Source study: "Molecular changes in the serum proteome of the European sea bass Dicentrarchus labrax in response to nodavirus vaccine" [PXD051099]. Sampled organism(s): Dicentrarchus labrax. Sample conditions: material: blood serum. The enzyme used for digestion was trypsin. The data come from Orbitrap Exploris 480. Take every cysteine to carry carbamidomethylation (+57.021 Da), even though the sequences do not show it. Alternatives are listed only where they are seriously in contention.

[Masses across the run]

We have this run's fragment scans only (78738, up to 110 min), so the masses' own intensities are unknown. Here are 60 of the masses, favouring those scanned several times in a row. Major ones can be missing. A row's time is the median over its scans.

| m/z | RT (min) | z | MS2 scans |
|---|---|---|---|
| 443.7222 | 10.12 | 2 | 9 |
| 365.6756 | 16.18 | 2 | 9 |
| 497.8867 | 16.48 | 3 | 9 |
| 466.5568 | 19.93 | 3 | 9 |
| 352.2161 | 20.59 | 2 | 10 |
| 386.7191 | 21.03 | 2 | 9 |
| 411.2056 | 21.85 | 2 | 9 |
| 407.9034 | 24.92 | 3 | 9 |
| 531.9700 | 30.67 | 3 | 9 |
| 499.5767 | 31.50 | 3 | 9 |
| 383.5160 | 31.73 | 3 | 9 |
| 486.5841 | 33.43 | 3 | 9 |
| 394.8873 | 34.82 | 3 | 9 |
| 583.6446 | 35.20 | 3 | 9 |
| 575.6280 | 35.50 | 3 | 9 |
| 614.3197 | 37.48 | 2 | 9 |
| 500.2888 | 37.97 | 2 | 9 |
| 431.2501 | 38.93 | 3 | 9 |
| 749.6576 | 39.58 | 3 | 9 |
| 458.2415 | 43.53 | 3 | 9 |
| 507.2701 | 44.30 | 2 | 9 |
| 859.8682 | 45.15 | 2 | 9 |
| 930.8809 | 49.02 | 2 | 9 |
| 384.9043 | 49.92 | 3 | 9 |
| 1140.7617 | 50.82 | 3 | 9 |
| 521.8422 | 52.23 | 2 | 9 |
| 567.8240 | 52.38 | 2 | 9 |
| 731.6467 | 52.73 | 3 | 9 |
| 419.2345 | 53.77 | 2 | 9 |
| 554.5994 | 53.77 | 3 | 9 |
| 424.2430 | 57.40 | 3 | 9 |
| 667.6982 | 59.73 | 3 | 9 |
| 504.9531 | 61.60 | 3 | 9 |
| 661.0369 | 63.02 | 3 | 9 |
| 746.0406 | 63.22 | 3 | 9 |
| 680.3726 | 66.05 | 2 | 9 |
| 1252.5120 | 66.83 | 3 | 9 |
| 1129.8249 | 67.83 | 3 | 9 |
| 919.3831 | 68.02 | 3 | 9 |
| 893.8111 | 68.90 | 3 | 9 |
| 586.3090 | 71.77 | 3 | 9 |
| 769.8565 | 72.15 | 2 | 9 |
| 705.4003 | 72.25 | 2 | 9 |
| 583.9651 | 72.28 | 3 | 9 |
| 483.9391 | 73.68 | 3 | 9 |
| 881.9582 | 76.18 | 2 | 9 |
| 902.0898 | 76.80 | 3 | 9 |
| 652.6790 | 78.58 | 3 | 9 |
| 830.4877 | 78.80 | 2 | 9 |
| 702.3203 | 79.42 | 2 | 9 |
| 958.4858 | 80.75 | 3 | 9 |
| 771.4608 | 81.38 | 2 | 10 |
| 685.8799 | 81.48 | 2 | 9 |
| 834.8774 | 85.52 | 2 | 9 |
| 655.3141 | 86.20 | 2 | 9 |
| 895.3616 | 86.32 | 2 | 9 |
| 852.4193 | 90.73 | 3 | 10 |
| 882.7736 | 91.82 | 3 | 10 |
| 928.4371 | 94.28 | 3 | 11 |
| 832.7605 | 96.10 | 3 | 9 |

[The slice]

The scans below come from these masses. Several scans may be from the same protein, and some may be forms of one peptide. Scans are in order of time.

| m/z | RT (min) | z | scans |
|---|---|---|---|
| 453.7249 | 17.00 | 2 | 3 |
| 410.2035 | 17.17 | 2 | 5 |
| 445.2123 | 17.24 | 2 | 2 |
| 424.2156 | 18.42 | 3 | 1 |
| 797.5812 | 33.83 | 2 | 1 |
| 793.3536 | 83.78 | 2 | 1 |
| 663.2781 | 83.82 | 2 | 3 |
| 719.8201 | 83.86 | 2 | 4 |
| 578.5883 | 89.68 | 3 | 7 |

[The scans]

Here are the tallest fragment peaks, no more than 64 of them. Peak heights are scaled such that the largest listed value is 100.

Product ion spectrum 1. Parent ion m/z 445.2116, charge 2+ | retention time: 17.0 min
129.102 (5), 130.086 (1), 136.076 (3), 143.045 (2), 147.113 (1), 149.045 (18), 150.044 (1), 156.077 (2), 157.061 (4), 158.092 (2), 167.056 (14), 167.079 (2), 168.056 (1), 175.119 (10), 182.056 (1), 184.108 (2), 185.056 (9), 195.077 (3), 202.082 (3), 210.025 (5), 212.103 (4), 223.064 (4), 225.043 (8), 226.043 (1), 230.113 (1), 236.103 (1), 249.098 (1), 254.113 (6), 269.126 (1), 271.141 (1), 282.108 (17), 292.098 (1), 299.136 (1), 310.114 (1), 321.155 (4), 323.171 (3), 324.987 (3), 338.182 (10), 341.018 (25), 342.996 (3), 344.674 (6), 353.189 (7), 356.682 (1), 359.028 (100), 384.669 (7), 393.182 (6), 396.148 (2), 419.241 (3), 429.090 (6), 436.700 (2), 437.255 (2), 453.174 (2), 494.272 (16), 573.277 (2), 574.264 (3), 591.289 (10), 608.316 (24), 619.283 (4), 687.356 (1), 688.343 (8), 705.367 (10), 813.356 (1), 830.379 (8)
ID: SN(-nh3)PNGVYR
Confidence: fair
From: Fibrinogen C-terminal domain-containing protein (LOC127374614, A0A8C4DSV2), if the peptide is right
Fragment assignments:
175.119: y(1)
338.182: y(2)
437.255: y(3)
494.272: y(4)
608.316: y(5)
705.367: y(6)
353.189: y(6)++
185.056: b(2)
282.108: b(3)
396.148: b(4)
453.174: b(5)
158.092: y(1)-NH3
321.155: y(2)-NH3
419.241: y(3)-H2O
591.289: y(5)-NH3
688.343: y(6)-NH3
344.674: y(6)-NH3++
393.182: y(7)-NH3++
157.061: a(2)
254.113: a(3)
436.700: precursor-NH3++
269.126: internal PNG
271.141: internal NGV
136.076: immonium Y

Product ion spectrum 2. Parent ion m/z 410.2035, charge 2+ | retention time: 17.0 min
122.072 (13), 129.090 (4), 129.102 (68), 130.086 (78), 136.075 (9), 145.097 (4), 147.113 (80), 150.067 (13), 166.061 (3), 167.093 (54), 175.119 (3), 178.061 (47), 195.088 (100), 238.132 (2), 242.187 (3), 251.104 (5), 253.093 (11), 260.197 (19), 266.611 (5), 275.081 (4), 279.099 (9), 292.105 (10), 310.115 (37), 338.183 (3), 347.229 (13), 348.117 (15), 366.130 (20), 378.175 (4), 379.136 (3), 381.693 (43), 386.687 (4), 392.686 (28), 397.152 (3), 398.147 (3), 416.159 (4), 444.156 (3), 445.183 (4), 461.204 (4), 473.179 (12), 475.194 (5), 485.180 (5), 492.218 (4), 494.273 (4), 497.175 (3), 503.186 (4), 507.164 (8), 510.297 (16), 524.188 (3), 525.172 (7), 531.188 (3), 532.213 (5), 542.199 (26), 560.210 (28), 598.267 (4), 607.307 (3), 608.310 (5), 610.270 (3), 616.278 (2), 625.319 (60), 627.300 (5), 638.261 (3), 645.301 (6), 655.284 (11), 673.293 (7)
ID: GHDYSLK
Confidence: firm
From: Fibrinogen C-terminal domain-containing protein (LOC127374614, A0A8C4DSV2)
Fragment assignments:
147.113: y(1)
260.197: y(2)
347.229: y(3)
510.297: y(4)
625.319: y(5)
381.693: y(6)++
195.088: b(2)
310.115: b(3)
473.179: b(4)
560.210: b(5)
673.293: b(6)
129.102: y(1)-H2O
130.086: y(1)-NH3
242.187: y(2)-H2O
607.307: y(5)-H2O
292.105: b(3)-H2O
542.199: b(5)-H2O
655.284: b(6)-H2O
167.093: a(2)
445.183: a(4)
532.213: a(5)
645.301: a(6)
251.104: internal YS
253.093: internal HD
279.099: internal DY
348.117: internal DYS-H2O
366.130: internal DYS
416.159: internal HDY
503.186: internal HDYS
136.075: immonium Y

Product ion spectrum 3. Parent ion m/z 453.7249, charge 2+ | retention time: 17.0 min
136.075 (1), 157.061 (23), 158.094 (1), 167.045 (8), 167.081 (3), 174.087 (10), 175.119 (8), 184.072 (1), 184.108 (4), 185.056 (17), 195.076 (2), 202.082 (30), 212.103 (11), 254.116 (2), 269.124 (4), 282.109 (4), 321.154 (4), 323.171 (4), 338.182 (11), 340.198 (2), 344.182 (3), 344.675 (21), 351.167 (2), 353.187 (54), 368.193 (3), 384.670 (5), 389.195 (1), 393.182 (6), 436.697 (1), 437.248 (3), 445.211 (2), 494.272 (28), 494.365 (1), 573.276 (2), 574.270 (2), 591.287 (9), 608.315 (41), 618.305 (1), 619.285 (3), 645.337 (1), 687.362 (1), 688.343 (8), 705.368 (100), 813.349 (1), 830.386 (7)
ID: SNPNGVYR
Confidence: firm
From: Fibrinogen C-terminal domain-containing protein (LOC127374614, A0A8C4DSV2)
Fragment assignments:
175.119: y(1)
338.182: y(2)
437.248: y(3)
494.272: y(4)
608.315: y(5)
705.368: y(6)
353.187: y(6)++
202.082: b(2)
158.094: y(1)-NH3
321.154: y(2)-NH3
591.287: y(5)-NH3
688.343: y(6)-NH3
344.675: y(6)-NH3++
184.072: b(2)-H2O
185.056: b(2)-NH3
282.109: b(3)-NH3
174.087: a(2)
445.211: precursor-NH3++
184.108: internal NP-CO
212.103: internal NP
269.124: internal PNG
368.193: internal PNGV
136.075: immonium Y

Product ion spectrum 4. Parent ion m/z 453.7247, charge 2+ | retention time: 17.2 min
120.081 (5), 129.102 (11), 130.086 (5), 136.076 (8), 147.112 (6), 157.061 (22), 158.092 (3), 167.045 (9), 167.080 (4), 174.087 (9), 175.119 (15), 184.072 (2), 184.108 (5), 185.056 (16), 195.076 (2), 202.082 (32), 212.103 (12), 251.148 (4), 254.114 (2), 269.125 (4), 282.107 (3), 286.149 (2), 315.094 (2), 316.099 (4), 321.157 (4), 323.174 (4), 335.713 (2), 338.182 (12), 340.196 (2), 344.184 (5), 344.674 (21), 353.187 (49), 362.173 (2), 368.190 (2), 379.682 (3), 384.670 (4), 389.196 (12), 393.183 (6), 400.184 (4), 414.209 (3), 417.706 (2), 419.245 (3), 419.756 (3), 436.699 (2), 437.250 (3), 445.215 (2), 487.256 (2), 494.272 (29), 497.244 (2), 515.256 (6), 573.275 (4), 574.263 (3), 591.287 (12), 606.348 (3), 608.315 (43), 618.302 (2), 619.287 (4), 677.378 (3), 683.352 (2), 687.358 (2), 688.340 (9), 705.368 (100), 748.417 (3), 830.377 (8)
Same precursor as scan 3 and at about the same time. Shared peaks include scan 3's b(2), y(1), y(2), y(3), y(4), y(5), y(6) and y(6)++.
ID: SNPNGVYR
Confidence: firm
From: Fibrinogen C-terminal domain-containing protein (LOC127374614, A0A8C4DSV2)
Fragment assignments:
175.119: y(1)
338.182: y(2)
437.250: y(3)
494.272: y(4)
608.315: y(5)
705.368: y(6)
353.187: y(6)++
202.082: b(2)
158.092: y(1)-NH3
321.157: y(2)-NH3
591.287: y(5)-NH3
688.340: y(6)-NH3
344.674: y(6)-NH3++
184.072: b(2)-H2O
185.056: b(2)-NH3
282.107: b(3)-NH3
174.087: a(2)
445.215: precursor-NH3++
184.108: internal NP-CO
212.103: internal NP
269.125: internal PNG
368.190: internal PNGV
136.076: immonium Y
Looks chimeric with: REQTPAASSTAIK/3 at m/z 453.91, with y(1) 147.112, b(2) 286.149, b(3) 414.209, b(4) 515.256, y(6) 606.348, y(7) 677.378, y(8) 748.417

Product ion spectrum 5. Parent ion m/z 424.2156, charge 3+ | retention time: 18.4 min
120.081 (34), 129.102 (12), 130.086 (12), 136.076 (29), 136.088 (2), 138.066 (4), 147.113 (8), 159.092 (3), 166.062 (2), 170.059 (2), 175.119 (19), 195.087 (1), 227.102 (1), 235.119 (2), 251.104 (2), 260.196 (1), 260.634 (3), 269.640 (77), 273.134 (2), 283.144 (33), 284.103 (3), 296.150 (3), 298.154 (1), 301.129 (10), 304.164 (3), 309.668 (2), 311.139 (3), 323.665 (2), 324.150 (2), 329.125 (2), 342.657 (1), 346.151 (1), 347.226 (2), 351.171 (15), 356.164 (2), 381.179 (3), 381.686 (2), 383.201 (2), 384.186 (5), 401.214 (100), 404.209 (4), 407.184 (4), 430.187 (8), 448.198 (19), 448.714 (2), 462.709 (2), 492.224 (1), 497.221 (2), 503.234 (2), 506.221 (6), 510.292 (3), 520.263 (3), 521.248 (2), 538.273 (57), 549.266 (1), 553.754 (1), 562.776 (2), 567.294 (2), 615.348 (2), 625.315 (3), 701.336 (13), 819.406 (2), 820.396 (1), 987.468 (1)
Relative to scan 2, this peptide measures about 451.23 Da heavier. The peaks in common include that scan's y(1), y(2), y(3), y(4), y(5) and y(6)++.
ID: HWKGHDYSLK
Confidence: firm
From: Fibrinogen C-terminal domain-containing protein (LOC127374614, A0A8C4DSV2)
Fragment assignments:
147.113: y(1)
260.196: y(2)
347.226: y(3)
510.292: y(4)
625.315: y(5)
381.686: y(6)++
819.406: y(7)
567.294: y(9)++
324.150: b(2)
323.665: b(5)++
381.179: b(6)++
462.709: b(7)++
506.221: b(8)++
562.776: b(9)++
129.102: y(1)-H2O
130.086: y(1)-NH3
497.221: b(8)-H2O++
553.754: b(9)-H2O++
296.150: a(2)
136.076: immonium Y
159.092: immonium W

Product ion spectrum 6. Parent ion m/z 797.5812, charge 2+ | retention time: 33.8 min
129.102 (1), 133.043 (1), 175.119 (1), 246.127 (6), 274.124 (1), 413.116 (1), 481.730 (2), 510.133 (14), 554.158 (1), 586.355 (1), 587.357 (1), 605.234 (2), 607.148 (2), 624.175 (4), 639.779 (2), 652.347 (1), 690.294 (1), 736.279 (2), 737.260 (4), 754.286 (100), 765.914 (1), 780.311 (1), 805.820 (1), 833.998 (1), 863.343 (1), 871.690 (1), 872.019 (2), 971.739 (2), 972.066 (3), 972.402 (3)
ID: no confident match

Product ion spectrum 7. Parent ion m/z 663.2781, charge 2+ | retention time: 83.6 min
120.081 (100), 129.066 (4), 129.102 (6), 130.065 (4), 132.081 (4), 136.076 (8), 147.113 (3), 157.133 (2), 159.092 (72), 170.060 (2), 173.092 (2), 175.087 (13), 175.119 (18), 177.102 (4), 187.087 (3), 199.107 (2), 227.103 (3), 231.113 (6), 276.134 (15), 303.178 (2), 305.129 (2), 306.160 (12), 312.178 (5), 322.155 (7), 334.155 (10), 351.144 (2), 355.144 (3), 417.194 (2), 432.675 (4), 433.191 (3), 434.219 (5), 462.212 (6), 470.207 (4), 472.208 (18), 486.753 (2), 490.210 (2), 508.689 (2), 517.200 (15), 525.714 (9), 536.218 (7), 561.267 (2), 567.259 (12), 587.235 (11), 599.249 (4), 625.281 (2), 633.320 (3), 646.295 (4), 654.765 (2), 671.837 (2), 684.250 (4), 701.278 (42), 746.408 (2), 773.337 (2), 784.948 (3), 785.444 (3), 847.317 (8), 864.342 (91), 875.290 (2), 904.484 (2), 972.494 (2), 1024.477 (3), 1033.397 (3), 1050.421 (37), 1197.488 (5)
ID: GAFWYNDCHR
Confidence: firm
From: Fibrinogen C-terminal domain-containing protein (LOC127374614, A0A8C4DSV2)
Fragment assignments:
175.119: y(1)
312.178: y(2)
472.208: y(3)
587.235: y(4)
701.278: y(5)
351.144: y(5)++
864.342: y(6)
432.675: y(6)++
1050.421: y(7)
525.714: y(7)++
1197.488: y(8)
599.249: y(8)++
129.066: b(2)
276.134: b(3)
462.212: b(4)
625.281: b(5)
684.250: y(5)-NH3
847.317: y(6)-NH3
1033.397: y(7)-NH3
517.200: y(7)-NH3++
434.219: a(4)
654.765: precursor-NH3++
306.160: internal FW-CO
334.155: internal FW
120.081: immonium F
136.076: immonium Y
159.092: immonium W

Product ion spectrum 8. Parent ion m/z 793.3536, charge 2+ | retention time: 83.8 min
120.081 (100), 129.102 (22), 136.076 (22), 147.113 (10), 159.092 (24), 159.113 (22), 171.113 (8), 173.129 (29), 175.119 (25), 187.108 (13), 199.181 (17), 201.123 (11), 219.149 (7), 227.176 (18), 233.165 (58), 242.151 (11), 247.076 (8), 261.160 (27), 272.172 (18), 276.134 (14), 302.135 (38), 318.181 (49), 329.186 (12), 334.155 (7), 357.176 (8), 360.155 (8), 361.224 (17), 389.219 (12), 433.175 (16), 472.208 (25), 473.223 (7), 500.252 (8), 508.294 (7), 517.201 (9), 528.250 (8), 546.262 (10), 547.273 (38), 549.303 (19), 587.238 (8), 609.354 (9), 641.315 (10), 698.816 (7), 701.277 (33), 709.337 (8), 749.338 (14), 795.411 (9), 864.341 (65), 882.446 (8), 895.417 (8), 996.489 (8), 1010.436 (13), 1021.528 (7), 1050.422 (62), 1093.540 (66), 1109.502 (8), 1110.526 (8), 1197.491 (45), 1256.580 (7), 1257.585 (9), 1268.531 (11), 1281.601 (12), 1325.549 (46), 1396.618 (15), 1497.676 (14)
Relative to scan 7, this peptide measures about 260.15 Da heavier. Recurring here: that scan's y(1), y(3), y(4), y(5), y(6), y(7) and y(8). Shifted by that mass: that scan's b(2) to 389.219 (b(4) here).
ID: FLGAFWYNDCHR
Confidence: firm
From: Fibrinogen C-terminal domain-containing protein (LOC127374614, A0A8C4DSV2)
Fragment assignments:
175.119: y(1)
472.208: y(3)
587.238: y(4)
701.277: y(5)
864.341: y(6)
1050.422: y(7)
1197.491: y(8)
1268.531: y(9)
1325.549: y(10)
261.160: b(2)
318.181: b(3)
389.219: b(4)
517.201: y(7)-NH3++
233.165: a(2)
361.224: a(4)
171.113: internal LG
242.151: internal LGA
276.134: internal GAF
334.155: internal FW
120.081: immonium F
136.076: immonium Y
159.092: immonium W

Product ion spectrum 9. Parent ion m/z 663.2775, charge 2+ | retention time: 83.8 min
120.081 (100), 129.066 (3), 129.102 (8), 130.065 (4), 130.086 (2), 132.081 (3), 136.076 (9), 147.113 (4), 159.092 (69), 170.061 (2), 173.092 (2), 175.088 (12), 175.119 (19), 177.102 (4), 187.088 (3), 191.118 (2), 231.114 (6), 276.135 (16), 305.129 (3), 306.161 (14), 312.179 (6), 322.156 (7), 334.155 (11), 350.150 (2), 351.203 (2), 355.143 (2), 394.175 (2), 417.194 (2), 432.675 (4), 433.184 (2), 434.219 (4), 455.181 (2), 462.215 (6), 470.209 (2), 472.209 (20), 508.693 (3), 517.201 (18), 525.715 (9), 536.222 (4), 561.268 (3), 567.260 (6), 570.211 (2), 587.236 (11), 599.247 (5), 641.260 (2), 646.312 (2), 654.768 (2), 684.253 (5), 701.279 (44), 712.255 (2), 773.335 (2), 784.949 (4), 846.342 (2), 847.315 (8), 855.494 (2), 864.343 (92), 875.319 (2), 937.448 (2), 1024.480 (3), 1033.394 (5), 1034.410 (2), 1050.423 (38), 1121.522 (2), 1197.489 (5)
Same precursor as scan 7 and at about the same time. Recurring here: that scan's y(4), y(5), y(6), y(6)++, y(7), y(7)++, y(8) and y(8)++.
ID: GAFWYNDCHR
Confidence: firm
From: Fibrinogen C-terminal domain-containing protein (LOC127374614, A0A8C4DSV2)
Fragment assignments:
175.119: y(1)
312.179: y(2)
472.209: y(3)
587.236: y(4)
701.279: y(5)
864.343: y(6)
432.675: y(6)++
1050.423: y(7)
525.715: y(7)++
1197.489: y(8)
599.247: y(8)++
129.066: b(2)
276.135: b(3)
462.215: b(4)
455.181: y(3)-NH3
570.211: y(4)-NH3
684.253: y(5)-NH3
847.315: y(6)-NH3
1033.394: y(7)-NH3
517.201: y(7)-NH3++
434.219: a(4)
654.768: precursor-NH3++
306.161: internal FW-CO
322.156: internal WY-CO
334.155: internal FW
350.150: internal WY
120.081: immonium F
136.076: immonium Y
159.092: immonium W

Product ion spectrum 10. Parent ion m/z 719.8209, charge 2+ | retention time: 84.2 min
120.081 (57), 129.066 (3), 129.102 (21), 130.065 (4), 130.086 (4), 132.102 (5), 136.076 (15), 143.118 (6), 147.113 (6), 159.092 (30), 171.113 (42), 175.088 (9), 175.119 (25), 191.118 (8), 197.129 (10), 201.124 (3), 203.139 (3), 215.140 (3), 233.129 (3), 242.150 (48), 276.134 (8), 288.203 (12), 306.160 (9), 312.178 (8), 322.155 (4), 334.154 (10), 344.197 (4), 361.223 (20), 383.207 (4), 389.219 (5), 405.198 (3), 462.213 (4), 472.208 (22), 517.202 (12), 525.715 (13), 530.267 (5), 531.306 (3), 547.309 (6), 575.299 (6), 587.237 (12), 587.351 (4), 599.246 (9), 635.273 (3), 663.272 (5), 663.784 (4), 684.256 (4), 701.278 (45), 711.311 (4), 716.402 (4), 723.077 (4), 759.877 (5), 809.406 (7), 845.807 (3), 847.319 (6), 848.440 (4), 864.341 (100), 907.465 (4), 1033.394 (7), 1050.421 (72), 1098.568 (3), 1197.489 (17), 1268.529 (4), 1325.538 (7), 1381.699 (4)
Relative to scan 7, this peptide measures about 113.09 Da heavier. Shared peaks include scan 7's y(3), y(4), y(5), y(6), y(7), y(7)++, y(8) and y(8)++. Shifted by that mass: that scan's b(2) to 242.150 (b(3) here), b(3) to 389.219 (b(4) here), b(4) to 575.299 (b(5) here).
ID: LGAFWYNDCHR
Confidence: firm
From: Fibrinogen C-terminal domain-containing protein (LOC127374614, A0A8C4DSV2)
Fragment assignments:
175.119: y(1)
312.178: y(2)
472.208: y(3)
587.237: y(4)
701.278: y(5)
864.341: y(6)
1050.421: y(7)
525.715: y(7)++
1197.489: y(8)
599.246: y(8)++
1268.529: y(9)
1325.538: y(10)
663.272: y(10)++
171.113: b(2)
242.150: b(3)
389.219: b(4)
575.299: b(5)
684.256: y(5)-NH3
847.319: y(6)-NH3
1033.394: y(7)-NH3
517.202: y(7)-NH3++
143.118: a(2)
361.223: a(4)
711.311: precursor-NH3++
129.066: internal GA
276.134: internal GAF
306.160: internal FW-CO
334.154: internal FW
462.213: internal GAFW
120.081: immonium F
136.076: immonium Y
159.092: immonium W

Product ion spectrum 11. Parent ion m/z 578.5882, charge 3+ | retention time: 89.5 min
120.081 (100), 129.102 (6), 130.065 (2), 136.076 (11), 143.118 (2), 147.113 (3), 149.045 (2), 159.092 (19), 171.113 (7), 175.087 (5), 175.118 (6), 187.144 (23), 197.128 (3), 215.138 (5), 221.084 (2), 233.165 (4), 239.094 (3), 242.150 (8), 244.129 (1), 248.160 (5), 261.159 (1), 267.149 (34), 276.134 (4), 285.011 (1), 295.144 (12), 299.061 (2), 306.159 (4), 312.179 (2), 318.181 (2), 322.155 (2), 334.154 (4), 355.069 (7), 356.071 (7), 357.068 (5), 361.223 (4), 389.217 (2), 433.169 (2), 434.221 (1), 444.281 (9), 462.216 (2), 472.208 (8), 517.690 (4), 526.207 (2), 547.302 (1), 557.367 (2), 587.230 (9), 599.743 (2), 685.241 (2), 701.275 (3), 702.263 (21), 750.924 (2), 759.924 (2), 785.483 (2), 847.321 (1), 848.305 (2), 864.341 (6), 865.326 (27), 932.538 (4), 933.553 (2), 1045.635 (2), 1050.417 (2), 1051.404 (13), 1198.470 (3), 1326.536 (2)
Against scan 8, this peptide measures about 148.05 Da heavier. The peaks in common include that scan's y(1), y(3) and y(4). Moved by the same mass: that scan's y(7) to 1198.470 (y(8) here).
ID: FFLGAFWYN(deam)DCHR
Confidence: firm
From: Fibrinogen C-terminal domain-containing protein (LOC127374614, A0A8C4DSV2)
Fragment assignments:
175.118: y(1)
312.179: y(2)
472.208: y(3)
587.230: y(4)
702.263: y(5)
865.326: y(6)
433.169: y(6)++
1051.404: y(7)
526.207: y(7)++
1198.470: y(8)
599.743: y(8)++
1326.536: y(10)
295.144: b(2)
685.241: y(5)-NH3
847.321: y(6)-H2O
848.305: y(6)-NH3
517.690: y(7)-NH3++
267.149: a(2)
143.118: internal LG-CO
171.113: internal LG
233.165: internal FL-CO
242.150: internal LGA
261.159: internal FL
276.134: internal GAF
306.159: internal FW-CO
318.181: internal FLG
334.154: internal FW
389.217: internal FLGA
462.216: internal GAFW
120.081: immonium F
136.076: immonium Y
159.092: immonium W

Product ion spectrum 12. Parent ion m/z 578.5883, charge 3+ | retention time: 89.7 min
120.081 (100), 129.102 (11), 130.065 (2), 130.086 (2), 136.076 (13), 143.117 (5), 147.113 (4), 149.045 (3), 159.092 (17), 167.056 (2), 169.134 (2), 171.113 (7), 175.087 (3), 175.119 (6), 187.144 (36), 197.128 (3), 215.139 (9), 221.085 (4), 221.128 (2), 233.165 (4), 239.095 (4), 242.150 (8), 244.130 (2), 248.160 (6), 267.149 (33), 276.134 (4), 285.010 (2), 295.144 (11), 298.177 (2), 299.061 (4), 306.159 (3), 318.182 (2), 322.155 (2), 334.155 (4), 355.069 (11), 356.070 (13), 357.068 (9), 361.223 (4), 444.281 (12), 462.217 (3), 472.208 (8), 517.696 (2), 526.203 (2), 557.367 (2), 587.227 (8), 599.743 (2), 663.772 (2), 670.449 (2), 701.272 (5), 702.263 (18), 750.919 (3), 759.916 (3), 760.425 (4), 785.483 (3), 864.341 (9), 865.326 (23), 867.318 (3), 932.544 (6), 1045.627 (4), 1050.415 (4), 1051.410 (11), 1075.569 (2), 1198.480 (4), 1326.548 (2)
The same precursor as scan 11 and at about the same time. Recurring here: that scan's y(4), y(5), y(6), y(7), y(7)++, y(8), y(8)++ and y(10).
ID: FFLGAFWYN(deam)DCHR
Confidence: firm
From: Fibrinogen C-terminal domain-containing protein (LOC127374614, A0A8C4DSV2)
Fragment assignments:
175.119: y(1)
472.208: y(3)
587.227: y(4)
702.263: y(5)
865.326: y(6)
1051.410: y(7)
526.203: y(7)++
1198.480: y(8)
599.743: y(8)++
1326.548: y(10)
663.772: y(10)++
295.144: b(2)
517.696: y(7)-NH3++
267.149: a(2)
143.117: internal LG-CO
171.113: internal LG
242.150: internal LGA
276.134: internal GAF
306.159: internal FW-CO
318.182: internal FLG
334.155: internal FW
462.217: internal GAFW
120.081: immonium F
136.076: immonium Y
159.092: immonium W

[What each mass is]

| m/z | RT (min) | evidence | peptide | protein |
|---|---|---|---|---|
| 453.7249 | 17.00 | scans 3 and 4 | SNPNGVYR | Fibrinogen C-terminal domain-containing protein (A0A8C4DSV2) |
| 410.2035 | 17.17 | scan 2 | GHDYSLK | Fibrinogen C-terminal domain-containing protein (A0A8C4DSV2) |
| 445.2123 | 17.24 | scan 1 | SN(-nh3)PNGVYR (uncertain) | Fibrinogen C-terminal domain-containing protein (A0A8C4DSV2), if the peptide is right |
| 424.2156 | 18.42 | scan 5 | HWKGHDYSLK | Fibrinogen C-terminal domain-containing protein (A0A8C4DSV2) |
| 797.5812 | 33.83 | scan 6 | unlabelled | - |
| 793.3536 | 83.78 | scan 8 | FLGAFWYNDCHR | Fibrinogen C-terminal domain-containing protein (A0A8C4DSV2) |
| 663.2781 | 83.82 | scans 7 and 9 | GAFWYNDCHR | Fibrinogen C-terminal domain-containing protein (A0A8C4DSV2) |
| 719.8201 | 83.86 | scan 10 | LGAFWYNDCHR | Fibrinogen C-terminal domain-containing protein (A0A8C4DSV2) |
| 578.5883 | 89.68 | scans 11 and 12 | FFLGAFWYN(deam)DCHR | Fibrinogen C-terminal domain-containing protein (A0A8C4DSV2) |

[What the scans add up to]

- Scans 2, 3, 4, 5, 7, 8, 9, 10, 11 and 12: 7 peptides of Fibrinogen C-terminal domain-containing protein (LOC127374614, A0A8C4DSV2). These scans cover residues 212-232 and 248-257 of its 267 residues. Scan 1 may belong here too.